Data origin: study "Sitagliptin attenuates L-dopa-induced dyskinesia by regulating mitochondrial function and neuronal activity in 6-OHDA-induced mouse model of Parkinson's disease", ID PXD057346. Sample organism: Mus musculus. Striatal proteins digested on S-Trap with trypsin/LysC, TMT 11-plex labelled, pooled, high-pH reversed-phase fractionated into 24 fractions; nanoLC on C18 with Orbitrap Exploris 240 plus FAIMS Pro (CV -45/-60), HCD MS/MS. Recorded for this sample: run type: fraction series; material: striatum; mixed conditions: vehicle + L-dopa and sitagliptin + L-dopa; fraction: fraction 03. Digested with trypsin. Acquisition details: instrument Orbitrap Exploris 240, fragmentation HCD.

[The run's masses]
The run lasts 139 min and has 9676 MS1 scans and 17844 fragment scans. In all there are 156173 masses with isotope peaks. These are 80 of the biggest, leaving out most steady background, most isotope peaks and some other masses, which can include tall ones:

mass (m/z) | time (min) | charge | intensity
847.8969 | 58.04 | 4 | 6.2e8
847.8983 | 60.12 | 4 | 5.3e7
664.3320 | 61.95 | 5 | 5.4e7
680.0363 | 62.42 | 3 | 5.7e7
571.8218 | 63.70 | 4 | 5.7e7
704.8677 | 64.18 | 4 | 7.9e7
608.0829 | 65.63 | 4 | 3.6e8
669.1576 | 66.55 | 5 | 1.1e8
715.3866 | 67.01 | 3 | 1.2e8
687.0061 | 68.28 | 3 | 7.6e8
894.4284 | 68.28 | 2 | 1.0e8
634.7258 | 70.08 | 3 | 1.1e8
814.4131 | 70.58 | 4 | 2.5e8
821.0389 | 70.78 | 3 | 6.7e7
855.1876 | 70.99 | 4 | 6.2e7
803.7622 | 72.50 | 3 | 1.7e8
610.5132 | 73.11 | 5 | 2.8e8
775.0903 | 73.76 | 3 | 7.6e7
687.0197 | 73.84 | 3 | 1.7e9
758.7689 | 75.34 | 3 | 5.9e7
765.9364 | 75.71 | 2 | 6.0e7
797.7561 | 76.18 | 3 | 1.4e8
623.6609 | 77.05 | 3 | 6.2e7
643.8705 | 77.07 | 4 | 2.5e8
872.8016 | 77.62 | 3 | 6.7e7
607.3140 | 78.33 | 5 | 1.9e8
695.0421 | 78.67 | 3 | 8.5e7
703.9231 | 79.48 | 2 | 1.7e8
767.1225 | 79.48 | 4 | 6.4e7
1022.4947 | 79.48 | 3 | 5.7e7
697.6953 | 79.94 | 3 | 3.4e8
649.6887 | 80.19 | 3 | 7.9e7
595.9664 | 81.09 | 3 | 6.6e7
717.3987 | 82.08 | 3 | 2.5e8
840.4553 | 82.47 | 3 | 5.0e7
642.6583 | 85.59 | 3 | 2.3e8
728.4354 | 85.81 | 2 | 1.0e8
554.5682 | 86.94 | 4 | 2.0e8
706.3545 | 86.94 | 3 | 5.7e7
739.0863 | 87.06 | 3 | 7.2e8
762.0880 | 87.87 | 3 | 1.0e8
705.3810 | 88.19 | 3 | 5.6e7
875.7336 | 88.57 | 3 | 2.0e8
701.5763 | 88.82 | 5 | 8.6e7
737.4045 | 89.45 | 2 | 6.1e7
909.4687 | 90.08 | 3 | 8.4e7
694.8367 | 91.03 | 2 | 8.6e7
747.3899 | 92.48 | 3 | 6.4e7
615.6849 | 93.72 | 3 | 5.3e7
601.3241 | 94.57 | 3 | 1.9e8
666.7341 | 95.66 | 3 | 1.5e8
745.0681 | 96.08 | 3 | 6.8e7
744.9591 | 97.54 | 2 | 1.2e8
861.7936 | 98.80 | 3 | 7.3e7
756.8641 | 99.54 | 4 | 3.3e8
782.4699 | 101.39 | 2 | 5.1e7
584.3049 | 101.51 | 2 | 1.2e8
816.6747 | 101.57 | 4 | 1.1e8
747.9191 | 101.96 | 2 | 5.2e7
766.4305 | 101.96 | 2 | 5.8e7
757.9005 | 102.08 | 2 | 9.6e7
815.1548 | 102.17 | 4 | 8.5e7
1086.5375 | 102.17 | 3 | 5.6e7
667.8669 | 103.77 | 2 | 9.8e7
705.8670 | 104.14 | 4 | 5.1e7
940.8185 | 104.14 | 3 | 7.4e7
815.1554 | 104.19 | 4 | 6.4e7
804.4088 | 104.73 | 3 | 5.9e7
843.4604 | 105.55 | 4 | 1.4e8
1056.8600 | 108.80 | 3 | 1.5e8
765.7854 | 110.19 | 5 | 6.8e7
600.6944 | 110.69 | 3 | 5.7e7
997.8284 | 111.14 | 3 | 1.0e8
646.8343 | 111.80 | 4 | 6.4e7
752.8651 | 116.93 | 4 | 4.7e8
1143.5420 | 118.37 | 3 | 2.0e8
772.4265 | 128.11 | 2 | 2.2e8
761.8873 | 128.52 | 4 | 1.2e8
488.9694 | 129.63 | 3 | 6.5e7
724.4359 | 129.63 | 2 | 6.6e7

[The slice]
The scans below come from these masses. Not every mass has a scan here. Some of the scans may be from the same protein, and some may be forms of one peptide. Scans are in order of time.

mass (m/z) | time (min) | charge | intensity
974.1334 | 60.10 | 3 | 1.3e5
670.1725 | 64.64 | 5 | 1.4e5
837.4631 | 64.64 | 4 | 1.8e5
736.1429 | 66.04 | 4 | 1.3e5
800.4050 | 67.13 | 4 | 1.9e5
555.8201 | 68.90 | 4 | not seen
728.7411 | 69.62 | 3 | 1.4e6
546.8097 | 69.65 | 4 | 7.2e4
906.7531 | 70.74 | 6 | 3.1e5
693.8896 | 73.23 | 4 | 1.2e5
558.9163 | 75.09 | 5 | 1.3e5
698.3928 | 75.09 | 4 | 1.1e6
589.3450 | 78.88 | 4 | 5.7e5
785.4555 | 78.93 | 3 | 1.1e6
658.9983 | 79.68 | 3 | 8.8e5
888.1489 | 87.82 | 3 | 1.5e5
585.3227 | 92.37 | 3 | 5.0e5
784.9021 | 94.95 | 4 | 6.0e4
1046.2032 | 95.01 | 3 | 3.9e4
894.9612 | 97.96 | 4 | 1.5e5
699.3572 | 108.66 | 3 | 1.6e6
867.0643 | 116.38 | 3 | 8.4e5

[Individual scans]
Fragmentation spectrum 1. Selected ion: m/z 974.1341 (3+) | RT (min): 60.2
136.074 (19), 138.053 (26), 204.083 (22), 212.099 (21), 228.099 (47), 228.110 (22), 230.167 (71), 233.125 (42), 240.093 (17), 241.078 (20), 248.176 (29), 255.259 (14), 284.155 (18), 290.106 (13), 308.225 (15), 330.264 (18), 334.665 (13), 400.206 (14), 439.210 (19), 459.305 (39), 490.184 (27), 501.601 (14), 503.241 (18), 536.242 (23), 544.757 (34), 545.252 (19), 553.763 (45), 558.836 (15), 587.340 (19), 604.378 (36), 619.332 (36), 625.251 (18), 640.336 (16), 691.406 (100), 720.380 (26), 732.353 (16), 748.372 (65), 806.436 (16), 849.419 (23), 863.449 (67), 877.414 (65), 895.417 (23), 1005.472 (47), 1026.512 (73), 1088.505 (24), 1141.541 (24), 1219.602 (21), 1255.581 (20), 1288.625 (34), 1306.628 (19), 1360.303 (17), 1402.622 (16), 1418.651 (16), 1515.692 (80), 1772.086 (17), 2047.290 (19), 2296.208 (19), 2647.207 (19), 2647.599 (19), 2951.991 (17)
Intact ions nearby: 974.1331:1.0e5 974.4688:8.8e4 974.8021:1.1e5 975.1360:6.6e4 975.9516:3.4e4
Peak identities: 604.378 y3 +K(+229.16)DI, 691.406 y4 +S, 806.436 y5 +D, 863.449 y6 +G, 1026.512 y7 +Y, 1141.541 y8 +D, 1255.581 y9 +N, 1418.651 y10 +Y, 1515.692 y11 +P, 459.305 b2 +K(+229.16)T, 619.332 b3 +C(+57.02), 748.372 b4 +E, 877.414 b5 +E, 439.210 b5^2, 1005.472 b6 +Q, 503.241 b6^2, 553.763 b7^2 +T, 1219.602 b8 +L, 1306.628 b9 +S, 1088.505 b7-H2O, 544.757 b7-H2O^2, 545.252 b7-NH3^2, 1288.625 b9-H2O, 330.264 a1, 720.380 a4, 849.419 a5, 284.155 internal-SVP, 490.184 internal-PYND, 136.074 imm(Y), 230.167 tag ion
Likeliest peptide: K(+229.16)TC(+57.02)EEQTLSVPYNDYGDSK(+229.16)DI 99%
Source protein: Astrotactin-1 (Astn1, Q61137)

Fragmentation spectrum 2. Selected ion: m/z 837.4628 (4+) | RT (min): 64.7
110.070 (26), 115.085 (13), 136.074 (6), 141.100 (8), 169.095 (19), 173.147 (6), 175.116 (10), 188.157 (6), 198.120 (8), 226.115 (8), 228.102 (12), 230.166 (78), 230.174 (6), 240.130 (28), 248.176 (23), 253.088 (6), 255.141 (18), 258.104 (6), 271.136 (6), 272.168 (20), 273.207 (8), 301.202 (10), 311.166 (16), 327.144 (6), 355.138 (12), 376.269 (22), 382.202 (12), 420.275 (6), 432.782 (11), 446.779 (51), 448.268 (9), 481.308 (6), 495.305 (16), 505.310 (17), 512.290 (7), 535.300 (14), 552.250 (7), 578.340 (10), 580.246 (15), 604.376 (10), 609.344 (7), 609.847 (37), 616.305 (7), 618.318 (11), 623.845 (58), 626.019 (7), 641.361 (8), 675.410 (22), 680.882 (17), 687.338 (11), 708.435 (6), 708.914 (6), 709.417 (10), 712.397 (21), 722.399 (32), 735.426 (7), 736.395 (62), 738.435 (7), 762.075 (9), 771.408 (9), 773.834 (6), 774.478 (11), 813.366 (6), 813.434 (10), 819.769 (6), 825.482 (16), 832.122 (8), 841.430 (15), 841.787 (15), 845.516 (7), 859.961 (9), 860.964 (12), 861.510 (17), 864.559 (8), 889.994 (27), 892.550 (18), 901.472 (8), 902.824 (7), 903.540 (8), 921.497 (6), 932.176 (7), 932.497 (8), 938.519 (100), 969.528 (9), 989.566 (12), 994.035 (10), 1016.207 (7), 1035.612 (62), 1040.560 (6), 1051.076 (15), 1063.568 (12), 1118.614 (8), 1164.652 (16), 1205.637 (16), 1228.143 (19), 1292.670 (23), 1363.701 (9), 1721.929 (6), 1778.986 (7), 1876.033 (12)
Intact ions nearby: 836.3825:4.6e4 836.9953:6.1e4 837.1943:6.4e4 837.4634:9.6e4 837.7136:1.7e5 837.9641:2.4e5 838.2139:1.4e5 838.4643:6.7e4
Peak identities: 175.116 y1 +R, 272.168 y2 +P, 641.361 y6, 712.397 y7 +A, 825.482 y8 +L, 1035.612 y10 +PI, 1164.652 y11 +E, 1778.986 y14 +PC(+57.02)K(+229.16), 889.994 y14^2, 1876.033 y15 +P, 938.519 y15^2, 626.019 y15^3, 1051.076 y17^2 +PQ, 1228.143 y20^2 +PPC(+57.02), 1016.207 y23^3 +FSK(+229.16), 301.202 b1 +(+229.16)-A, 448.268 b2 +F, 535.300 b3 +S, 892.550 b4 +K(+229.16), 446.779 b4^2, 495.305 b5^2 +P, 623.845 b7^2 +PC(+57.02), 736.395 b9^2 +PQ, 771.408 b14^3, 902.824 b18^3, 255.141 y2-NH3, 994.035 y16-NH3^2, 273.207 a1, 420.275 a2, 864.559 a4, 271.136 internal-AAQ, 355.138 internal-PPC(+57.02), 580.246 internal-PPC(+57.02)PQ, 841.430 internal-PPC(+57.02)K(+229.16)E, 230.166 tag ion
Likeliest peptide: (+229.16)-AFSK(+229.16)PPC(+57.02)PQPPC(+57.02)K(+229.16)EPILAAQAVPR 99%
Source protein: N-alpha-acetyltransferase 80 (Naa80, Q9R123)

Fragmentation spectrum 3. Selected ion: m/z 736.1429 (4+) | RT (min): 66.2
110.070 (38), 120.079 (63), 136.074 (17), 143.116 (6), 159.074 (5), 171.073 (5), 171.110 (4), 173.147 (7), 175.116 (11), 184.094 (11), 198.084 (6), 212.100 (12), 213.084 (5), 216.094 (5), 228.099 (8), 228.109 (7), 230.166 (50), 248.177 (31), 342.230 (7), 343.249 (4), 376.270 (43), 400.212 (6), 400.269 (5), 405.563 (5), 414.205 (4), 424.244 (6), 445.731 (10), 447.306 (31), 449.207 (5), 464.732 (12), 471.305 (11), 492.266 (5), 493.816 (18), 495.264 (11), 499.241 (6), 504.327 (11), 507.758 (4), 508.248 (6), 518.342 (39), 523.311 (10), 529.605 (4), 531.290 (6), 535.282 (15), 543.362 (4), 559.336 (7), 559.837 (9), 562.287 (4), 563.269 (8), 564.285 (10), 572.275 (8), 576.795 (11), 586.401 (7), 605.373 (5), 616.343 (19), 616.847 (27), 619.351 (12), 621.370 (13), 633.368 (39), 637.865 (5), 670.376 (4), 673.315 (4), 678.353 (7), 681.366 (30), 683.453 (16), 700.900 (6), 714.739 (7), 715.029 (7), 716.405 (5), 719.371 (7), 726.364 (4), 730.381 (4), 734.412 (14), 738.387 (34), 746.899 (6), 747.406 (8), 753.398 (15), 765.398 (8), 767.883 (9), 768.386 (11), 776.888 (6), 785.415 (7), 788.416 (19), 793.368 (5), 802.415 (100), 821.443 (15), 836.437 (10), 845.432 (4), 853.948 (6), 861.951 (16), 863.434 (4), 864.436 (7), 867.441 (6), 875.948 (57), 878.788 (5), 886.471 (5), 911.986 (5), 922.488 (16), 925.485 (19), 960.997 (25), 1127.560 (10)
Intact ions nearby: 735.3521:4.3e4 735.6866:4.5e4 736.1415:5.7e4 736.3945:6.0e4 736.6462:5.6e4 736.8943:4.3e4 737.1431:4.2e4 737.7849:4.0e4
Peak identities: 376.270 y1 +K(+229.16), 447.306 y2 +A, 518.342 y3 +A, 633.368 y4 +N(+0.98), 734.412 y5 +T, 821.443 y6 +S, 922.488 y7 +T, 400.269 b2 +(+229.16)-AV, 471.305 b3 +A, 493.816 b6^2 +TGK(+229.16), 559.336 b7^2 +M, 616.847 b8^2 +D, 681.366 b9^2 +E, 738.387 b10^2 +N, 802.415 b11^2 +Q, 875.948 b12^2 +F, 925.485 b13^2 +V, 960.997 b14^2 +A, 616.343 y4-NH3, 716.405 y5-H2O, 867.441 b12-NH3^2, 143.116 internal-VA-CO, 159.074 internal-TG, 171.110 internal-VA, 120.079 imm(F), 230.166 tag ion, 559.837 b7^2 13C
Likeliest peptide: (+229.16)-AVATGK(+229.16)MDENQFVAVTSTN(+0.98)AAK(+229.16) 99%
Source protein: Dihydropyrimidinase-related protein 1 (Crmp1, P97427) (or a close relative)

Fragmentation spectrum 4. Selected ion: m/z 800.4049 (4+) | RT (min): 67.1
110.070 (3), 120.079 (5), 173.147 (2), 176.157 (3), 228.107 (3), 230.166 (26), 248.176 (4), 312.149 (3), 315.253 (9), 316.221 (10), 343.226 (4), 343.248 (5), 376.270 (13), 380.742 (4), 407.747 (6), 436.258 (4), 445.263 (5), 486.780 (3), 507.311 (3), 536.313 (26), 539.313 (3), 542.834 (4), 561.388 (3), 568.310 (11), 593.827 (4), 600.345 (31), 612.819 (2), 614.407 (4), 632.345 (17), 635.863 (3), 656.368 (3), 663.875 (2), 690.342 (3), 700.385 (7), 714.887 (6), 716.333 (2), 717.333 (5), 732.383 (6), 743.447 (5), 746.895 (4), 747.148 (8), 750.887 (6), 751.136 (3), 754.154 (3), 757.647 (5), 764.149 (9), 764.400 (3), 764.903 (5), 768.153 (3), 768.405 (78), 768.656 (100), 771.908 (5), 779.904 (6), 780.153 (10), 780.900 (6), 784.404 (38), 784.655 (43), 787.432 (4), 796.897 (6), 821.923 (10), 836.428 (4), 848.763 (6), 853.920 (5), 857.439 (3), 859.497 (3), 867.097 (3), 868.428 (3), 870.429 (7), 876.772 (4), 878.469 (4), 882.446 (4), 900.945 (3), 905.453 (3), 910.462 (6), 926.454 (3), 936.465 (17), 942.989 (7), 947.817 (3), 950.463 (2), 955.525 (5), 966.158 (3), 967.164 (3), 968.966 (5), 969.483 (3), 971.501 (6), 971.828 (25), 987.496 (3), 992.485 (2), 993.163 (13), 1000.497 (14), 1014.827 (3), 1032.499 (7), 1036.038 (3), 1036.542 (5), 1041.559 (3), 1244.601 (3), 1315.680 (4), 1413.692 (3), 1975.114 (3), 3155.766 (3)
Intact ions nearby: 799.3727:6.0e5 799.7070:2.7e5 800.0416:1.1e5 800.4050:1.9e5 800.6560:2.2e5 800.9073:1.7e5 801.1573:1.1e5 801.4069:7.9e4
Peak identities: 376.270 y1 +K(+229.16), 316.221 y3^2 +VR, 380.742 y4^2 +E, 445.263 y5^2 +E, 1036.542 y6 +M(+15.99), 568.310 y7^2 +V, 690.342 y9^2 +ED, 868.428 y12^2 +ENL, 343.248 b1 +(+229.16)-L, 539.313 b5^2, 632.345 b7^2 +AD, 732.383 b9^2 +AE, 796.897 b10^2 +E, 853.920 b11^2 +N, 910.462 b12^2 +L, 1032.499 b14^2 +ED, 614.407 y3-NH3, 743.447 y4-NH3, 436.258 y5-H2O^2, 536.313 y7-CH4SO^2, 1315.680 y9-CH4SO, 836.428 y12-CH4SO^2, 656.368 b4-CH4SO, 315.253 a1, 784.404 prec-CH4SO^4, 230.166 tag ion, 784.655 prec-CH4SO^4 13C
Likeliest peptide: (+229.16)-LM(+15.99)TEK(+229.16)ADAEENLEDVM(+15.99)EEVRK(+229.16) 90%
Source protein: G-protein coupled receptor-associated protein LMBRD2 (Lmbrd2, Q8C561)

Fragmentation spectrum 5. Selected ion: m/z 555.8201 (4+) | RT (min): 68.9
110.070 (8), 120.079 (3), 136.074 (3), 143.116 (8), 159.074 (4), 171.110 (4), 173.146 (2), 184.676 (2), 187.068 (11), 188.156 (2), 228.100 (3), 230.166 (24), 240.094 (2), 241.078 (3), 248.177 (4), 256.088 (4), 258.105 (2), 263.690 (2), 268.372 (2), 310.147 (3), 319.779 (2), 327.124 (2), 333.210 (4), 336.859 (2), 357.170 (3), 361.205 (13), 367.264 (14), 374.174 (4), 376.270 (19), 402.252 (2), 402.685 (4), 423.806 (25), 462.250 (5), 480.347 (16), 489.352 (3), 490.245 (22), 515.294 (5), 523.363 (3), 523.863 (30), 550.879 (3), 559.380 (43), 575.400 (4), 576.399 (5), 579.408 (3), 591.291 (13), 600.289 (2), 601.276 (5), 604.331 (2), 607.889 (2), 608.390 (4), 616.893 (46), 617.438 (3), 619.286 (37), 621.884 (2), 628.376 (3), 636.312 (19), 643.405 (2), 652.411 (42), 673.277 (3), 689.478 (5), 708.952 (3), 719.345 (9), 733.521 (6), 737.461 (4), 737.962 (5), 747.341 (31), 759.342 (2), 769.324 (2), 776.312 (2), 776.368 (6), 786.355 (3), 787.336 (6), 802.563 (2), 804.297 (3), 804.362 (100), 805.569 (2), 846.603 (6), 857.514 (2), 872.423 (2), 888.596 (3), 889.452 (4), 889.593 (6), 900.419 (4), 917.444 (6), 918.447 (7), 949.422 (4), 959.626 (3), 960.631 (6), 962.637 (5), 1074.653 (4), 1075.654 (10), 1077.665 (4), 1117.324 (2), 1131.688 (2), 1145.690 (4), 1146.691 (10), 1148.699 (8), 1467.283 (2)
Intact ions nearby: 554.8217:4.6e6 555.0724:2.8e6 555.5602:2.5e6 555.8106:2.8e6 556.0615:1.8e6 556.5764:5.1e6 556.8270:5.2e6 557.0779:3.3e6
Peak identities: 376.270 y1 +K(+229.16), 733.521 y2 +K(+229.16), 367.264 y2^2, 846.603 y3 +L, 423.806 y3^2, 480.347 y4^2 +L, 523.863 y5^2 +S, 559.380 y6^2 +A, 616.893 y7^2 +D, 652.411 y8^2 +A, 708.952 y9^2 +L, 737.461 y10^2 +G, 361.205 b1 +(+229.16)-M, 490.245 b2 +E, 619.286 b3 +E, 747.341 b4 +Q, 804.362 b5 +G, 917.444 b6 +L, 607.889 y7-H2O^2, 643.405 y8-H2O^2, 601.276 b3-H2O, 786.355 b5-H2O, 787.336 b5-NH3, 900.419 b6-NH3, 333.210 a1, 462.250 a2, 591.291 a3, 719.345 a4, 776.368 a5, 889.452 a6, 143.116 internal-GL-CO, 159.074 internal-AS, 171.110 internal-GL, 187.068 internal-AD, 240.094 internal-EQ-H2O, 258.105 internal-EQ, 357.170 internal-GLAD, 230.166 tag ion, 737.962 y10^2 13C
Likeliest peptide: (+229.16)-MEEQGLADASLLK(+229.16)K(+229.16) 99%
Source protein: Ataxin-10 (Atxn10, P28658)

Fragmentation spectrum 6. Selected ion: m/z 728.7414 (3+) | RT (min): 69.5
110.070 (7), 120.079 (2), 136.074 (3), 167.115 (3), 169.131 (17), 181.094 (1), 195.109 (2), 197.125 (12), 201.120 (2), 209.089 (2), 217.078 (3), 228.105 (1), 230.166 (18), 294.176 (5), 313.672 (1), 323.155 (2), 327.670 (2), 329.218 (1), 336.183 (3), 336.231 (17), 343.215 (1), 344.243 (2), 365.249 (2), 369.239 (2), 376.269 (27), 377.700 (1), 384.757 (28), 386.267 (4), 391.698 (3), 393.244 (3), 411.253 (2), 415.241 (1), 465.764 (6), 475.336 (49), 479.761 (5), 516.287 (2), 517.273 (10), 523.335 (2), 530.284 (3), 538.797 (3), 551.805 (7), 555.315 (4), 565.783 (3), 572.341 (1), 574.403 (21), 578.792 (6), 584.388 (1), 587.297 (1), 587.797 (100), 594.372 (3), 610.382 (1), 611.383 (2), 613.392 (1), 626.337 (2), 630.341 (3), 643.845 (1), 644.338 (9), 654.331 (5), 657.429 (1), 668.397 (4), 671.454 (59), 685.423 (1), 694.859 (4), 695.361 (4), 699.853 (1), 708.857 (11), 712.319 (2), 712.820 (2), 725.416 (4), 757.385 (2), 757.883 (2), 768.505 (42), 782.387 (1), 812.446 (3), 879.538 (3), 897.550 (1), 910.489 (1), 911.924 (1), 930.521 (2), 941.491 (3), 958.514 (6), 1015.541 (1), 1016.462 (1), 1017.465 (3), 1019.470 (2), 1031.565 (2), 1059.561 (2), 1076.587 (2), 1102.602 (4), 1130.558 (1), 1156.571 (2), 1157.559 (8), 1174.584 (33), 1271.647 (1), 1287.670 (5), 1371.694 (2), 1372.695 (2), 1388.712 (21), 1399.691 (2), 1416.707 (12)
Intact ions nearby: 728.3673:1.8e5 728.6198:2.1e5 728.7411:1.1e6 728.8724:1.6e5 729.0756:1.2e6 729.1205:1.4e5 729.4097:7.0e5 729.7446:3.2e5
Peak identities: 376.269 y1 +K(+229.16), 475.336 y2 +V, 574.403 y3 +V, 671.454 y4 +P, 336.231 y4^2, 768.505 y5 +P, 384.757 y5^2, 897.550 y6 +E, 386.267 b1 +(+229.16)-R, 572.341 b2 +W, 685.423 b3 +I, 343.215 b3^2, 415.241 b5^2 +GS, 958.514 b6 +E, 479.761 b6^2, 1059.561 b7 +T, 530.284 b7^2, 1174.584 b8 +D, 587.797 b8^2, 1287.670 b9 +L, 644.338 b9^2, 1416.707 b10 +E, 708.857 b10^2, 757.385 b11^2 +P, 879.538 y6-H2O, 555.315 b2-NH3, 668.397 b3-NH3, 725.416 b4-NH3, 812.446 b5-NH3, 941.491 b6-NH3, 1156.571 b8-H2O, 1157.559 b8-NH3, 578.792 b8-H2O^2, 1399.691 b10-NH3, 699.853 b10-H2O^2, 657.429 a3, 930.521 a6, 1031.565 a7, 1388.712 a10, 167.115 internal-PP-CO, 169.131 internal-PV-CO, 195.109 internal-PP, 197.125 internal-PV, 217.078 internal-SE, 294.176 internal-PPV, 393.244 internal-PPVV, 230.166 tag ion, 757.883 b11^2 13C
Likeliest peptide: (+229.16)-RWIGSETDLEPPVVK(+229.16) 99%
Source protein: Protein phosphatase 1 regulatory subunit 12A (Ppp1r12a, Q9DBR7)
Looks chimeric with: (+229.16)-TADHQYM(+15.99)EGFK(+229.16)YELEAFK(+229.16) [z=4] - 517.273 b3, 523.335 y2, 594.372 y3, 654.331 b4, 782.387 b5

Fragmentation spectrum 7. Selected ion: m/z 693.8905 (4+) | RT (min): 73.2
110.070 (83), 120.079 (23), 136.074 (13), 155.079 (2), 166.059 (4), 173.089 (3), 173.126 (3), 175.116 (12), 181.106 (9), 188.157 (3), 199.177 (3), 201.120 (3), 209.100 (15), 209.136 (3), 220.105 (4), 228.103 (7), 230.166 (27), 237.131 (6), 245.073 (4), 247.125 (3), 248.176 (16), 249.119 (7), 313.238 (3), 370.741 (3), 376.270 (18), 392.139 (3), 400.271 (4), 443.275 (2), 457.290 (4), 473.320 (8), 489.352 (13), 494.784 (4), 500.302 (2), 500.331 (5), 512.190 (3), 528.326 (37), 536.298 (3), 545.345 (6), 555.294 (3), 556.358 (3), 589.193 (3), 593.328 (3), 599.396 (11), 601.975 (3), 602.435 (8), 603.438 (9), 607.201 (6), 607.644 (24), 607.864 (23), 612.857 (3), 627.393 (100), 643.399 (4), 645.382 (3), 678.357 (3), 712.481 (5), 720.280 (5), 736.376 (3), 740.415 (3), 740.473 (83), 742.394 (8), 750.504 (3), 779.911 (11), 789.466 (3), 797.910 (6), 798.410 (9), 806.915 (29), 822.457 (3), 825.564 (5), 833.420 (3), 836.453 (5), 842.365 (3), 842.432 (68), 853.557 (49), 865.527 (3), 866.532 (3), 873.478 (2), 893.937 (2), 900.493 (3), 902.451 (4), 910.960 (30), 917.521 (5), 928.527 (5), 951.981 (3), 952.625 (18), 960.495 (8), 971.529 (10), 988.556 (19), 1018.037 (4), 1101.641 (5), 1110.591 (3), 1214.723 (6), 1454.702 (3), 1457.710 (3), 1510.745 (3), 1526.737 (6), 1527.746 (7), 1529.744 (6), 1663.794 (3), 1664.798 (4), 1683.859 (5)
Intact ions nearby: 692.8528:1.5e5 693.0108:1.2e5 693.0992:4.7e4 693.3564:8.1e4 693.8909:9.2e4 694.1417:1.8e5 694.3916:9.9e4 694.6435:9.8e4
Peak identities: 175.116 y1 +R, 789.466 y4 +EQK(+229.16), 917.521 y5 +Q, 988.556 y6 +A, 494.784 y6^2, 1101.641 y7 +I, 1214.723 y8 +L, 607.864 y8^2, 742.394 y11^2 +N(-17.03)GD, 806.915 y12^2 +E, 1683.859 y13 +A, 842.432 y13^2, 910.960 y14^2 +H, 607.644 y14^3, 960.495 y15^2 +V, 678.357 y16^3 +L, 400.271 b2 +(+229.16)-GL, 457.290 b3 +G, 528.326 b4 +A, 627.393 b5 +V, 740.473 b6 +I, 853.557 b7 +L, 952.625 b8 +V, 545.345 b9^2 +H, 645.382 b11^2 +AE, 779.911 b14^2 +N(-17.03)GD, 836.453 b15^2 +L, 643.399 y3-NH3, 900.493 y5-NH3, 971.529 y6-NH3, 797.910 y12-H2O^2, 798.410 y12-NH3^2, 833.420 y13-H2O^2, 902.451 y14-NH3^2, 951.981 y15-NH3^2, 500.331 a4, 599.396 a5, 712.481 a6, 825.564 a7, 181.106 internal-HA-CO, 209.100 internal-HA, 209.136 internal-VH-CO, 237.131 internal-VH, 110.070 imm(H), 230.166 tag ion
Likeliest peptide: (+229.16)-GLGAVILVHAEN(-17.03)GDLIAQEQK(+229.16)R 70%
Source protein: Dihydropyrimidinase-related protein 1 (Crmp1, P97427), if the peptide is right

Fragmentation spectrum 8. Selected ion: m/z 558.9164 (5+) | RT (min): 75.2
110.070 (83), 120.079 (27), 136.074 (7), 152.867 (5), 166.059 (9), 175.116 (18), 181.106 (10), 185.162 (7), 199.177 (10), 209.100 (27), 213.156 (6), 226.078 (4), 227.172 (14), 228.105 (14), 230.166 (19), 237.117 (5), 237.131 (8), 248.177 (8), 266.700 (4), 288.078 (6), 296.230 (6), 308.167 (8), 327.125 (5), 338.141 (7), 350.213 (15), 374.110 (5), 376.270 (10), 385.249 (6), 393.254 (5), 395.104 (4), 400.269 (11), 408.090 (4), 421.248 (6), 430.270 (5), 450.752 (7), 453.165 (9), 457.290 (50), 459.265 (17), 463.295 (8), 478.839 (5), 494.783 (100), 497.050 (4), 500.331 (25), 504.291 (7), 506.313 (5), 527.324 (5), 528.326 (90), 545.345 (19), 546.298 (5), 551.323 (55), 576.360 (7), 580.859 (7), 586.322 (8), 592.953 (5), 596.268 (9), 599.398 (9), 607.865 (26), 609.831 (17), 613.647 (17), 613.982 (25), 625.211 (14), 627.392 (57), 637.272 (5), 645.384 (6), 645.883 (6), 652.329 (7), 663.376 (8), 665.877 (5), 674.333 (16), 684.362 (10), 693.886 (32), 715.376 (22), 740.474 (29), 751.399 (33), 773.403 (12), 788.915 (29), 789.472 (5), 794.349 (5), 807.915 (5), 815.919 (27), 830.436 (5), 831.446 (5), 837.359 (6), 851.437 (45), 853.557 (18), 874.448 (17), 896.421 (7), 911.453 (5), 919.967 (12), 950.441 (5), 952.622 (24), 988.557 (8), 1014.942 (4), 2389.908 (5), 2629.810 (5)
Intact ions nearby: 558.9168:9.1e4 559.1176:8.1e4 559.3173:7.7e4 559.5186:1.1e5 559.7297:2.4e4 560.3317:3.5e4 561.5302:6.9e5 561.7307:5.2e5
Peak identities: 175.116 y1 +R, 789.472 y4 +EQK(+229.16), 459.265 y5^2 +Q, 988.557 y6 +A, 494.783 y6^2, 551.323 y7^2 +I, 607.865 y8^2 +L, 693.886 y10^2 +GD, 751.399 y11^2 +N(+0.98), 815.919 y12^2 +E, 851.437 y13^2 +A, 919.967 y14^2 +H, 613.647 y14^3, 684.362 y16^3 +LV, 400.269 b2 +(+229.16)-GL, 457.290 b3 +G, 528.326 b4 +A, 627.392 b5 +V, 740.474 b6 +I, 853.557 b7 +L, 952.622 b8 +V, 545.345 b9^2 +H, 580.859 b10^2 +A, 645.384 b11^2 +E, 788.915 b14^2 +N(+0.98)GD, 450.752 y5-NH3^2, 911.453 y14-NH3^2, 500.331 a4, 599.398 a5, 181.106 internal-HA-CO, 185.162 internal-VI-CO, 199.177 internal-IL-CO, 209.100 internal-HA, 213.156 internal-VI, 227.172 internal-IL, 237.131 internal-VH, 288.078 internal-N(+0.98)GD, 308.167 internal-VHA, 338.141 internal-HAE, 350.213 internal-LVH, 421.248 internal-LVHA, 453.165 internal-HAEN(+0.98), 463.295 internal-ILVH, 110.070 imm(H), 230.166 tag ion, 613.982 y14^3 13C, 645.883 b11^2 13C
Likeliest peptide: (+229.16)-GLGAVILVHAEN(+0.98)GDLIAQEQK(+229.16)R 99%
Source protein: Dihydropyrimidinase-related protein 1 (Crmp1, P97427)

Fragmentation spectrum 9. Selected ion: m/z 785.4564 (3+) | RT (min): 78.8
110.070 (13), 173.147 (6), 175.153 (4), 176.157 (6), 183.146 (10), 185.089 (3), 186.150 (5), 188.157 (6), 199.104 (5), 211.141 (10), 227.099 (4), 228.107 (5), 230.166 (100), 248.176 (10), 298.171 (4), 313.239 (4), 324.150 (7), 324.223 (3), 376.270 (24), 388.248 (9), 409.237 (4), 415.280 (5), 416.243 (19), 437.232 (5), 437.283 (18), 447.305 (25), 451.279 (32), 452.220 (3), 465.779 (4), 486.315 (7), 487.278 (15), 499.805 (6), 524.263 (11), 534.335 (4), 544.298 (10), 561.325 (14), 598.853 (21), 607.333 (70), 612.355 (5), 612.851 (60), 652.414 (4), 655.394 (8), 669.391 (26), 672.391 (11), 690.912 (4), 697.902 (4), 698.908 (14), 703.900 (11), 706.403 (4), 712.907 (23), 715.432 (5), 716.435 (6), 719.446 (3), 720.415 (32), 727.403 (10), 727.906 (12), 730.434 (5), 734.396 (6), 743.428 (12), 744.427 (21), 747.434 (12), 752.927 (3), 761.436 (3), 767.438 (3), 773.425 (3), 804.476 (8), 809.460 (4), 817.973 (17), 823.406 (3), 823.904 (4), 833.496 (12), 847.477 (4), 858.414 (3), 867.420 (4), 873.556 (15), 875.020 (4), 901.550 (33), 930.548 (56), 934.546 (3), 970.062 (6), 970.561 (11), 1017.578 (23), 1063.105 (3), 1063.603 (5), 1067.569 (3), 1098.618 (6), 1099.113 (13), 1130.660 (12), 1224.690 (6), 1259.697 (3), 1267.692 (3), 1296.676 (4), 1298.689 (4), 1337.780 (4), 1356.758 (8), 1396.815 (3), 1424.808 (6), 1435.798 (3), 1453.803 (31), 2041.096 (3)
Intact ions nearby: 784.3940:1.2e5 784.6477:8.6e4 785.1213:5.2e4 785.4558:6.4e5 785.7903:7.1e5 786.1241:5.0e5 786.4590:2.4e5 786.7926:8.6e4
Peak identities: 376.270 y1 +K(+229.16), 447.305 y2 +A, 607.333 y3 +C(+57.02), 720.415 y4 +I, 833.496 y5 +L, 930.548 y6 +P, 465.779 y6^2, 1017.578 y7 +S, 1130.660 y8 +L, 1259.697 y9 +E, 1356.758 y10 +P, 1453.803 y11 +P, 727.403 y11^2, 934.546 y13^2 +GK(+229.16), 970.062 y14^2 +A, 416.243 b1 +(+229.16)-W, 487.278 b2 +A, 544.298 b3 +G, 901.550 b4 +K(+229.16), 451.279 b4^2, 499.805 b5^2 +P, 1224.690 b7 +PE, 612.851 b7^2, 1337.780 b8 +L, 669.391 b8^2, 1424.808 b9 +S, 712.907 b9^2, 761.436 b10^2 +P, 817.973 b11^2 +L, 1435.798 y11-H2O, 703.900 b9-H2O^2, 809.460 b11-NH3^2, 388.248 a1, 873.556 a4, 1396.815 a9, 183.146 internal-PL-CO, 185.089 internal-SP, 199.104 internal-PE-CO, 211.141 internal-PL, 227.099 internal-PE, 298.171 internal-LSP, 324.150 internal-PPE, 324.223 internal-PLI, 415.280 internal-GK(+229.16), 437.232 internal-PPEL, 486.315 internal-AGK(+229.16), 524.263 internal-PPELS, 230.166 tag ion, 727.906 y11^2 13C, 970.561 y14^2 13C
Likeliest peptide: (+229.16)-WAGK(+229.16)PPELSPLIC(+57.02)AK(+229.16) 99%
Source protein: Zinc finger C3HC-type protein 1 (Zc3hc1, Q80YV2)

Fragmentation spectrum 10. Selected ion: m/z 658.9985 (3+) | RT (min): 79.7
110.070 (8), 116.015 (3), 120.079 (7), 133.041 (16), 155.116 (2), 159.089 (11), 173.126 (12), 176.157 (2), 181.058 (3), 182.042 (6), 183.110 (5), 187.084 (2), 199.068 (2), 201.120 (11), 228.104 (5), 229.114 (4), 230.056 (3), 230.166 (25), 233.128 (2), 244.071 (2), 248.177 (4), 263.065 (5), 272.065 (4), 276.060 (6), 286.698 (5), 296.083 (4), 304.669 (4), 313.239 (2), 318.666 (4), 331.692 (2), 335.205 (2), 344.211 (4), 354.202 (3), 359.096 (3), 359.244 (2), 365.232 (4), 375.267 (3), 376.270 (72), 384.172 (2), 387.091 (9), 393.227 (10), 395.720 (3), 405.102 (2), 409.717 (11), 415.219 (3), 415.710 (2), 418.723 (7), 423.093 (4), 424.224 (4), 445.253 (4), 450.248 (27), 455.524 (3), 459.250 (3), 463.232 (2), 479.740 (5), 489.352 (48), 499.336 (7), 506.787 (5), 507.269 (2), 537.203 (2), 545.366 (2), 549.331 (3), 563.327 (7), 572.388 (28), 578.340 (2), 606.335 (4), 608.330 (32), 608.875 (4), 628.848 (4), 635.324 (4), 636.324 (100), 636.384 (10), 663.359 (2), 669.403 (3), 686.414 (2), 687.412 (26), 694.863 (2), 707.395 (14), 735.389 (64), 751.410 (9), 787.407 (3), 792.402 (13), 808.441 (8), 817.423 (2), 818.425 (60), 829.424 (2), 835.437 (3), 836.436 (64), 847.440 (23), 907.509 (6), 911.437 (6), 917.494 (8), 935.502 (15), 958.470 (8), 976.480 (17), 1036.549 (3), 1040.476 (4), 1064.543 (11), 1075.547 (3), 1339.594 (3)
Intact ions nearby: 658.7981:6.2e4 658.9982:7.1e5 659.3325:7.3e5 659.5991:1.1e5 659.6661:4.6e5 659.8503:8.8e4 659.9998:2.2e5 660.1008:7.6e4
Peak identities: 376.270 y1 +K(+229.16), 489.352 y2 +L, 636.384 y3 +M(+15.99), 751.410 y4 +D, 911.437 y5 +C(+57.02), 1040.476 y6 +E, 393.227 b1 +(+229.16)-Y, 450.248 b2 +G, 636.324 b3 +W, 735.389 b4 +V, 836.436 b5 +T, 935.502 b6 +V, 1064.543 b7 +E, 1339.594 b9 +C(+57.02)D, 359.244 y1-NH3, 572.388 y3-CH4SO, 687.412 y4-CH4SO, 847.440 y5-CH4SO, 976.480 y6-CH4SO, 1075.547 y7-CH4SO, 818.425 b5-H2O, 917.494 b6-H2O, 365.232 a1, 608.330 a3, 707.395 a4, 808.441 a5, 907.509 a6, 1036.549 a7, 173.126 internal-VT-CO, 183.110 internal-VT-H2O, 201.120 internal-VT, 229.114 internal-VE, 263.065 internal-DM(+15.99), 276.060 internal-C(+57.02)D, 387.091 internal-EC(+57.02)D-H2O, 405.102 internal-EC(+57.02)D, 423.093 internal-C(+57.02)DM(+15.99), 133.041 imm(C(cam)), 159.089 imm(W), 230.166 tag ion
Likeliest peptide: (+229.16)-YGWVTVEC(+57.02)DM(+15.99)LK(+229.16) 99%
Source protein: Zinc finger C3HC-type protein 1 (Zc3hc1, Q80YV2)

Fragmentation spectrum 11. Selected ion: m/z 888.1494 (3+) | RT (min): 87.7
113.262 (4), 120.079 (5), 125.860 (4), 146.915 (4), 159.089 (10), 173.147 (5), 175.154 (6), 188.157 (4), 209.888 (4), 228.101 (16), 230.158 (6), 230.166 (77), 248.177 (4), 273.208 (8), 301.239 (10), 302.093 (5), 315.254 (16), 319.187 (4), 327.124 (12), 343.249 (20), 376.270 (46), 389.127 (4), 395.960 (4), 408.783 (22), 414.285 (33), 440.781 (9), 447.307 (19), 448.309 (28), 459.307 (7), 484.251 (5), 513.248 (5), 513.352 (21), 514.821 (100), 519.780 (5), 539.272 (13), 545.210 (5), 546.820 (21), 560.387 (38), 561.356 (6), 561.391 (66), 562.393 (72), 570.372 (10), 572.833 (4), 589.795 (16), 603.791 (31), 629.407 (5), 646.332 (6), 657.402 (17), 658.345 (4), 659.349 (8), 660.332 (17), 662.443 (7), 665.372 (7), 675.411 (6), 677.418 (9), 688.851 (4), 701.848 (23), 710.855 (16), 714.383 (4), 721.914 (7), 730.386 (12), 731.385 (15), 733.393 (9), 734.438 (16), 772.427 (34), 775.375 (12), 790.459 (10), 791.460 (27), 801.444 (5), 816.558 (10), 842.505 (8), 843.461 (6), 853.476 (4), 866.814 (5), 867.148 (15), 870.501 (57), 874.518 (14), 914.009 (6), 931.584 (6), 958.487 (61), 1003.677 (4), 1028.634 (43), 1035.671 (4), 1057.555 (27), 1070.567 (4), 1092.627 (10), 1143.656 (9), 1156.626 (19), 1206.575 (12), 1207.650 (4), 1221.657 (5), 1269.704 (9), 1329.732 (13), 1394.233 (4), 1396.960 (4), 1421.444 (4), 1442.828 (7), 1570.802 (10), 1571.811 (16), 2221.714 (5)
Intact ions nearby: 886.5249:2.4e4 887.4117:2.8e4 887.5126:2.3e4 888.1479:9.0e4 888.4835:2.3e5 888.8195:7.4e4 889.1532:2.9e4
Peak identities: 376.270 y1 +K(+229.16), 440.781 y3^2 +K(+229.16)M(+15.99), 1092.627 y5 +PD, 546.820 y5^2, 1207.650 y6 +D, 343.249 b1 +(+229.16)-I, 414.285 b2 +A, 513.352 b3 +V, 570.372 b4 +G, 657.402 b5 +S, 772.427 b6 +D, 843.461 b7 +A, 958.487 b8 +D, 1057.555 b9 +V, 1156.626 b10 +V, 1269.704 b11 +I, 1570.802 b13 +WD, 1070.567 b16^2 +PDK(+229.16), 459.307 y2-CH4SO, 816.558 y3-CH4SO, 408.783 y3-CH4SO^2, 931.584 y4-CH4SO, 1028.634 y5-CH4SO, 514.821 y5-CH4SO^2, 1143.656 y6-CH4SO, 1329.732 y7-CH4SO, 688.851 y7-NH3^2, 315.254 a1, 629.407 a5, 866.814 prec-CH4SO^3, 302.093 internal-DAD, 389.127 internal-SDAD, 159.089 imm(W), 230.166 tag ion, 867.148 prec-CH4SO^3 13C, 1571.811 b13 13C
Likeliest peptide: (+229.16)-IAVGSDADVVIWDPDK(+229.16)M(+15.99)K(+229.16) 99%
Source protein: Dihydropyrimidinase-related protein 1 (Crmp1, P97427)

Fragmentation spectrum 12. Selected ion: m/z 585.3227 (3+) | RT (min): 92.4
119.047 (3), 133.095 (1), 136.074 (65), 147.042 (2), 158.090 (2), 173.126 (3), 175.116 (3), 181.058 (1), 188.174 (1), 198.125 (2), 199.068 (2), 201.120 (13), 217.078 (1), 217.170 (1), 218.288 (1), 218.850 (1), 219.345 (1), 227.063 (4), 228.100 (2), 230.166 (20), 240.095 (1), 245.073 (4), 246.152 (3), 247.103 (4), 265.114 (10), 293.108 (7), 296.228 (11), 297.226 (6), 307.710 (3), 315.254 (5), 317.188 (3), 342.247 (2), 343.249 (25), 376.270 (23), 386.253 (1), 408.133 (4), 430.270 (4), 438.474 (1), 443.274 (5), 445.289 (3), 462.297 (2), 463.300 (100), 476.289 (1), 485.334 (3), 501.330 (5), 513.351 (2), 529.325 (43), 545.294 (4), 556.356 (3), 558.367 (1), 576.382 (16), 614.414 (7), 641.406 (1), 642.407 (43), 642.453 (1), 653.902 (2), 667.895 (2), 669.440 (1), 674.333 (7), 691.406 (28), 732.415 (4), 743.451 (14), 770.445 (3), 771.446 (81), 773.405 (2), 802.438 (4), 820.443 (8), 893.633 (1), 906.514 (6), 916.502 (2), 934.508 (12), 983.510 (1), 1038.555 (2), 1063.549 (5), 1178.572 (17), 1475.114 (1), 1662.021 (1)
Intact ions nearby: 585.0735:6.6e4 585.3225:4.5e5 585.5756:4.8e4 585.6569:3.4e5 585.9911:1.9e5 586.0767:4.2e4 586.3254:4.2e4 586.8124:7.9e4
Peak identities: 376.270 y1 +K(+229.16), 463.300 y2 +S, 576.382 y3 +I, 691.406 y4 +D, 820.443 y5 +E, 983.510 y6 +Y, 343.249 b1 +(+229.16)-L, 529.325 b2 +W, 642.407 b3 +L, 771.446 b4 +E, 934.508 b5 +Y, 1063.549 b6 +E, 1178.572 b7 +D, 445.289 y2-H2O, 558.367 y3-H2O, 802.438 y5-H2O, 916.502 b5-H2O, 315.254 a1, 501.330 a2, 614.414 a3, 743.451 a4, 906.514 a5, 173.126 internal-IS-CO, 201.120 internal-IS, 217.078 internal-ED-CO, 227.063 internal-ED-H2O, 245.073 internal-ED, 265.114 internal-EY-CO, 293.108 internal-EY, 408.133 internal-YED, 136.074 imm(Y), 230.166 tag ion
Likeliest peptide: (+229.16)-LWLEYEDISK(+229.16) 99%
Source protein: Astrotactin-1 (Astn1, Q61137)

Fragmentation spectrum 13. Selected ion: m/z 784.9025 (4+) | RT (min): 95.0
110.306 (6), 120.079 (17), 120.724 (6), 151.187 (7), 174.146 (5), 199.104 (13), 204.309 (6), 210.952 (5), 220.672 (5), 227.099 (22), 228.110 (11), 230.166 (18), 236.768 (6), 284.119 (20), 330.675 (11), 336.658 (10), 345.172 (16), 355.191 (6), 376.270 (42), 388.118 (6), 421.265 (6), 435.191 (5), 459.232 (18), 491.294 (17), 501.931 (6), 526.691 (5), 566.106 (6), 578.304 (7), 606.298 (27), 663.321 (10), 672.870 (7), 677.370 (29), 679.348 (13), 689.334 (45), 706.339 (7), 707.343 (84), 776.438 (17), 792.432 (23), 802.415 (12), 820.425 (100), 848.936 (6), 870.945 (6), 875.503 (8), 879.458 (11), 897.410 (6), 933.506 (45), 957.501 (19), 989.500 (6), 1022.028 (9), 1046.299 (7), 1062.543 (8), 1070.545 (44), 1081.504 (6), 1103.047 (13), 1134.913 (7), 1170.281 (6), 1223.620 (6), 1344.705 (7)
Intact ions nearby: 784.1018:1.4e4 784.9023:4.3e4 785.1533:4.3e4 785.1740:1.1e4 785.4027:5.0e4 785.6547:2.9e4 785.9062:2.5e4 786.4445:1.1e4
Peak identities: 376.270 y1 +K(+229.16), 491.294 y2 +D, 677.370 y3 +W, 776.438 y4 +V, 875.503 y5 +V, 989.500 y15^2, 459.232 b2 +(+229.16)-DN, 606.298 b3 +F, 707.343 b4 +T, 820.425 b5 +L, 933.506 b6 +I, 330.675 y3-NH3^2, 957.501 y15-CH4SO^2, 689.334 b4-H2O, 802.415 b5-H2O, 578.304 a3, 679.348 a4, 792.432 a5, 199.104 internal-PE-CO, 227.099 internal-PE, 284.119 internal-PEG, 120.079 imm(F), 230.166 tag ion
Likeliest peptide: (+229.16)-DNFTLIPEGVNGIEERM(+15.99)TVVWDK(+229.16) 99%
Source protein: Dihydropyrimidinase-related protein 1 (Crmp1, P97427)

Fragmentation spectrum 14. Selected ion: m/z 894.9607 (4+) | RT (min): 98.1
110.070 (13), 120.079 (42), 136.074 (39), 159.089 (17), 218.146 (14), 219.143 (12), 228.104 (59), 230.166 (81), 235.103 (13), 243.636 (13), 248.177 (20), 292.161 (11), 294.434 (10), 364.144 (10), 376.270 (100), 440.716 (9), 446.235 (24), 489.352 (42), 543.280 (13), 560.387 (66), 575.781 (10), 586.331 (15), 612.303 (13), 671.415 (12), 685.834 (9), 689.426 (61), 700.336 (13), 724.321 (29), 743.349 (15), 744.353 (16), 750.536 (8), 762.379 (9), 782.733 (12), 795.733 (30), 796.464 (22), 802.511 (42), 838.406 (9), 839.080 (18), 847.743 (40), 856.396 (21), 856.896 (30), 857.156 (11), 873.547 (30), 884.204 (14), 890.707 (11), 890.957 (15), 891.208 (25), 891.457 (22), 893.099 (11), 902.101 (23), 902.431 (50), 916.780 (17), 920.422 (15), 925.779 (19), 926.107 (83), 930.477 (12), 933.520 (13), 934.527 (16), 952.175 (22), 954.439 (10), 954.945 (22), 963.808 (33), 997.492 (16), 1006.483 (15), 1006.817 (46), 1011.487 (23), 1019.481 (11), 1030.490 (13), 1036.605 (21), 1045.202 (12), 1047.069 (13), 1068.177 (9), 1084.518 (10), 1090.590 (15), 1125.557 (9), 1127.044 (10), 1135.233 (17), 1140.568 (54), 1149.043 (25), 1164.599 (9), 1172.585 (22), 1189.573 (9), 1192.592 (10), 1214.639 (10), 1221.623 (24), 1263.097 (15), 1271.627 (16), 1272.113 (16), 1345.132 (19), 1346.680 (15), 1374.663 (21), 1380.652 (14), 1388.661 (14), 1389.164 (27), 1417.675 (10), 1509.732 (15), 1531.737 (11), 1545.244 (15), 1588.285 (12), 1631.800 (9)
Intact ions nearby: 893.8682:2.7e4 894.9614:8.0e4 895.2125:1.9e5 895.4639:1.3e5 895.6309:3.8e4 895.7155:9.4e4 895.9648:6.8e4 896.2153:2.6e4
Peak identities: 376.270 y1 +K(+229.16), 489.352 y2 +I, 560.387 y3 +A, 689.426 y4 +E, 802.511 y5 +I, 873.547 y6 +A, 1036.605 y7 +Y, 933.520 y14^2, 446.235 b2 +(+229.16)-SE, 724.321 b4 +YD, 440.716 b5^2 +R, 575.781 b8^2 +GVN, 743.349 b11^2 +TFS, 856.396 b13^2 +PE, 847.743 b20^3, 902.101 b21^3 +Y, 925.779 b22^3 +A, 1006.483 b24^3 +IE, 671.415 y4-H2O, 920.422 b6-NH3, 1019.481 b7-NH3, 1380.652 b10-H2O, 954.439 b15-NH3^2, 1084.518 b17-NH3^2, 890.707 prec-NH3^4, 364.144 internal-EYA, 120.079 imm(F), 136.074 imm(Y), 230.166 tag ion, 856.896 b13^2 13C, 890.957 prec-NH3^4 13C, 891.208 prec-NH3^4 13C2, 891.457 prec-NH3^4 13C3, 902.431 b21^3 13C, 954.945 b15-NH3^2 13C, 1006.817 b24^3 13C
Likeliest peptide: (+229.16)-SEYDRGVNTFSPEGRLFQVEYAIEAIK(+229.16) 90%
Source protein: Proteasome subunit alpha type-5 (Psma5, Q9Z2U1)

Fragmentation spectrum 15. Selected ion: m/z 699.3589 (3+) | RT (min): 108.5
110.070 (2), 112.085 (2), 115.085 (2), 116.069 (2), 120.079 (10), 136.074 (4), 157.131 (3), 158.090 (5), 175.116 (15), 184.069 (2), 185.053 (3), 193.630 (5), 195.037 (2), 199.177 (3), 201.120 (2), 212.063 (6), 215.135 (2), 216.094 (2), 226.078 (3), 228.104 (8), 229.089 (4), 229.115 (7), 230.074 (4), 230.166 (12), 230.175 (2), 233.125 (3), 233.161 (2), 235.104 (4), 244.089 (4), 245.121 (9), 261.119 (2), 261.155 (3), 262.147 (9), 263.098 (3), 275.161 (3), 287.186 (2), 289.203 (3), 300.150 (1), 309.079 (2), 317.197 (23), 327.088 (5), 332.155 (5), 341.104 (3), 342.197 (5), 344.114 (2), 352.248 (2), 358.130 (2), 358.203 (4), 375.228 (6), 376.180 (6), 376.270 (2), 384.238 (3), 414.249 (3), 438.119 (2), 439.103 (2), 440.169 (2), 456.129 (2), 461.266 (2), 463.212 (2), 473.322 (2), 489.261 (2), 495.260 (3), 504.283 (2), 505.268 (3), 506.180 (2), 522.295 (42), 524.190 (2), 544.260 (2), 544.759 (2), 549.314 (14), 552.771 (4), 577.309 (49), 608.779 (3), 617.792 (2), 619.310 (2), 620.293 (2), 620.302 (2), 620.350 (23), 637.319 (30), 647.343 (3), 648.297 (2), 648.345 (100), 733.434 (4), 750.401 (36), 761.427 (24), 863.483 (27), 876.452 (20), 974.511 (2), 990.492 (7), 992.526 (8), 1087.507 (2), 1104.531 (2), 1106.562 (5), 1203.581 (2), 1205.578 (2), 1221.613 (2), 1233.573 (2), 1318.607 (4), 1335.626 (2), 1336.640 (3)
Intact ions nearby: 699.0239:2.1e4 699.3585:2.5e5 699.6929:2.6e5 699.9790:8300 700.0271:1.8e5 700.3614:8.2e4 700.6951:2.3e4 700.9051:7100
Peak identities: 175.116 y1 +R, 262.147 y2 +S, 375.228 y3 +L, 522.295 y4 +F, 637.319 y5 +D, 750.401 y6 +L, 863.483 y7 +L, 992.526 y8 +E, 1106.562 y9 +N, 1335.626 y11 +DN, 317.197 b1 +(+229.16)-S, 414.249 b2 +P, 577.309 b3 +Y, 648.345 b4 +A, 761.427 b5 +I, 876.452 b6 +D, 990.492 b7 +N, 1104.531 b8 +N, 1233.573 b9 +E, 158.090 y1-NH3, 245.121 y2-NH3, 358.203 y3-NH3, 504.283 y4-H2O, 505.268 y4-NH3, 619.310 y5-H2O, 620.293 y5-NH3, 974.511 y8-H2O, 1203.581 y10-NH3, 1318.607 y11-NH3, 1087.507 b8-NH3, 289.203 a1, 549.314 a3, 620.350 a4, 733.434 a5, 1205.578 a9, 201.120 internal-LS, 216.094 internal-NE-CO, 226.078 internal-NE-H2O, 229.089 internal-NN, 229.115 internal-ID, 230.074 internal-DN, 233.125 internal-PY-CO, 233.161 internal-FL-CO, 235.104 internal-YA, 244.089 internal-NE, 261.119 internal-PY, 261.155 internal-FL, 263.098 internal-DF, 300.150 internal-AID, 332.155 internal-PYA, 342.197 internal-LLD, 344.114 internal-DNN, 358.130 internal-NNE, 376.180 internal-LDF, 463.212 internal-YAID, 489.261 internal-LLDF, 112.085 imm(R-NH3), 120.079 imm(F), 136.074 imm(Y), 230.166 tag ion, 1336.640 y11 13C
Likeliest peptide: (+229.16)-SPYAIDNNELLDFLSR 99%
Source protein: Multiple C2 and transmembrane domain-containing protein 1 (Mctp1, E9PV86)

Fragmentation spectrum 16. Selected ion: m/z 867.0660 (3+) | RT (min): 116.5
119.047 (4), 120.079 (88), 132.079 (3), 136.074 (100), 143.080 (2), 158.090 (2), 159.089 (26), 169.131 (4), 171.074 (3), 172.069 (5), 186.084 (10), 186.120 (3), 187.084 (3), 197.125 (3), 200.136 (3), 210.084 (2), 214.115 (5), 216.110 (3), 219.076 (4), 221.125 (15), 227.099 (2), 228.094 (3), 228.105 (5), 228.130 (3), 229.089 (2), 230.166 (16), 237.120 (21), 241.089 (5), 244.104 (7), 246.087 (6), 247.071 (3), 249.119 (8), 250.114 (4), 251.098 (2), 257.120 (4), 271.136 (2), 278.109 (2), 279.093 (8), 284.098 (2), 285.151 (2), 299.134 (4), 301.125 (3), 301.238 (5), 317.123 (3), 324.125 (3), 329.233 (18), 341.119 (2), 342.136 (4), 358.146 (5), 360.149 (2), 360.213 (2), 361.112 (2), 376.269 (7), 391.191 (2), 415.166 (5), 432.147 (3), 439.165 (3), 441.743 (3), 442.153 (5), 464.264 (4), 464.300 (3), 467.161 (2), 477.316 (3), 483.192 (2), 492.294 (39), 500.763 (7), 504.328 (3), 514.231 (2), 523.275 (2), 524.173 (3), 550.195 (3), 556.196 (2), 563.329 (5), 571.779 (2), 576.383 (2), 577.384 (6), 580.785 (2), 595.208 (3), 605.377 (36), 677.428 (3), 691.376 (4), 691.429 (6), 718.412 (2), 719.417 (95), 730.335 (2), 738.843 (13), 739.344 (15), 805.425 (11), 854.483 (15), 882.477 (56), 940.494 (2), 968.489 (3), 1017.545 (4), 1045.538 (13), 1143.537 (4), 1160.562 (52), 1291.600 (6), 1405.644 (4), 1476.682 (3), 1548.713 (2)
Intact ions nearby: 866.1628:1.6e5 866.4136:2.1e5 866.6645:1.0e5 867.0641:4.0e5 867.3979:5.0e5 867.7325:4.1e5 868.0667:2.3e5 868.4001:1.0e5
Peak identities: 237.120 y2 +FA, 329.233 b1 +(+229.16)-V, 492.294 b2 +Y, 605.377 b3 +I, 719.417 b4 +N, 882.477 b5 +Y, 1045.538 b6 +Y, 1160.562 b7 +D, 1291.600 b8 +M, 1405.644 b9 +N, 1476.682 b10 +A, 1143.537 b7-NH3, 301.238 a1, 464.300 a2, 577.384 a3, 854.483 a5, 1017.545 a6, 143.080 internal-AA, 158.090 internal-NA-CO, 172.069 internal-NG, 186.084 internal-NA, 186.120 internal-NV-CO, 200.136 internal-IN-CO, 214.115 internal-NV, 216.110 internal-GW-CO, 219.076 internal-DM-CO, 221.125 internal-TF-CO, 228.130 internal-IN, 244.104 internal-GW, 246.087 internal-MN, 247.071 internal-DM, 249.119 internal-TF, 250.114 internal-NY-CO, 251.098 internal-YD-CO, 257.120 internal-NAA, 271.136 internal-NVG, 278.109 internal-NY, 279.093 internal-YD, 285.151 internal-ANV, 301.125 internal-WN, 317.123 internal-MNA, 358.146 internal-GWN, 361.112 internal-DMN, 391.191 internal-YIN, 415.166 internal-GWNG, 432.147 internal-DMNA, 442.153 internal-YYD, 524.173 internal-YDMN, 556.196 internal-NYYD, 120.079 imm(F), 136.074 imm(Y), 159.089 imm(W), 230.166 tag ion
Likeliest peptide: (+229.16)-VYINYYDMNAANVGWNGSTFA 99%
Source protein: Macrophage migration inhibitory factor (Mif, P34884)

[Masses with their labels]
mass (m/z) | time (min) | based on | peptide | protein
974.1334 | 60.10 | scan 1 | K(+229.16)TC(+57.02)EEQTLSVPYNDYGDSK(+229.16)DI | Astn1
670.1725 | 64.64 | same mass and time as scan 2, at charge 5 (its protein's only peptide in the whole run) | (+229.16)-AFSK(+229.16)PPC(+57.02)PQPPC(+57.02)K(+229.16)EPILAAQAVPR | Naa80 (rests on one peptide)
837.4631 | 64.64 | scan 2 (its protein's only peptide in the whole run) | (+229.16)-AFSK(+229.16)PPC(+57.02)PQPPC(+57.02)K(+229.16)EPILAAQAVPR | Naa80 (rests on one peptide)
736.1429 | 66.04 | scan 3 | (+229.16)-AVATGK(+229.16)MDENQFVAVTSTN(+0.98)AAK(+229.16) | Crmp1 (or a close relative)
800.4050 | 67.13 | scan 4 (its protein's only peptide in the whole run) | (+229.16)-LM(+15.99)TEK(+229.16)ADAEENLEDVM(+15.99)EEVRK(+229.16) | Lmbrd2 (rests on one peptide)
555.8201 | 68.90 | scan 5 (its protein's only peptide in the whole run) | (+229.16)-MEEQGLADASLLK(+229.16)K(+229.16) | Atxn10 (rests on one peptide)
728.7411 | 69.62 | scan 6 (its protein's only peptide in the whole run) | (+229.16)-RWIGSETDLEPPVVK(+229.16) | Ppp1r12a (rests on one peptide)
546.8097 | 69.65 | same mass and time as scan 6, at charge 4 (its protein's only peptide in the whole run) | (+229.16)-RWIGSETDLEPPVVK(+229.16) | Ppp1r12a (rests on one peptide)
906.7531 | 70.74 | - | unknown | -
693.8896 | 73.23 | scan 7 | (+229.16)-GLGAVILVHAEN(-17.03)GDLIAQEQK(+229.16)R (uncertain) | Crmp1, if the peptide is right
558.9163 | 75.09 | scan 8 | (+229.16)-GLGAVILVHAEN(+0.98)GDLIAQEQK(+229.16)R | Crmp1
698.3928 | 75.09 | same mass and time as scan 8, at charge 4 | (+229.16)-GLGAVILVHAEN(+0.98)GDLIAQEQK(+229.16)R | Crmp1
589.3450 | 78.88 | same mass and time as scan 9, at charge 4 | (+229.16)-WAGK(+229.16)PPELSPLIC(+57.02)AK(+229.16) | Zc3hc1
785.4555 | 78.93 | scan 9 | (+229.16)-WAGK(+229.16)PPELSPLIC(+57.02)AK(+229.16) | Zc3hc1
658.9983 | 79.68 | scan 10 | (+229.16)-YGWVTVEC(+57.02)DM(+15.99)LK(+229.16) | Zc3hc1
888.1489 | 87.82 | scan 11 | (+229.16)-IAVGSDADVVIWDPDK(+229.16)M(+15.99)K(+229.16) | Crmp1
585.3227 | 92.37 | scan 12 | (+229.16)-LWLEYEDISK(+229.16) | Astn1
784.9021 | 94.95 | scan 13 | (+229.16)-DNFTLIPEGVNGIEERM(+15.99)TVVWDK(+229.16) | Crmp1
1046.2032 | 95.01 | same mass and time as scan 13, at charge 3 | (+229.16)-DNFTLIPEGVNGIEERM(+15.99)TVVWDK(+229.16) | Crmp1
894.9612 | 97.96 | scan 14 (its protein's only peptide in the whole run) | (+229.16)-SEYDRGVNTFSPEGRLFQVEYAIEAIK(+229.16) | Psma5 (rests on one peptide)
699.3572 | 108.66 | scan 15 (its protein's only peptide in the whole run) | (+229.16)-SPYAIDNNELLDFLSR | Mctp1 (rests on one peptide)
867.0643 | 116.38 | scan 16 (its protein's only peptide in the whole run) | (+229.16)-VYINYYDMNAANVGWNGSTFA | Mif (rests on one peptide)

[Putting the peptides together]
- Scans 1 and 12: 2 peptides of Astrotactin-1 (Astn1, Q61137). These scans cover residues 889-898 and 1282-1302 of its 1302 residues.
- Scans 3, 8, 11 and 13: 4 peptides of Dihydropyrimidinase-related protein 1 (Crmp1, P97427). These scans cover residues 190-211, 346-390 and 401-418 of its 572 residues. 1 of the peptides could also come from a close relative. Scan 7 may belong here too.
- Scans 9 and 10: 2 peptides of Zinc finger C3HC-type protein 1 (Zc3hc1, Q80YV2). These scans cover residues 90-116 of its 501 residues.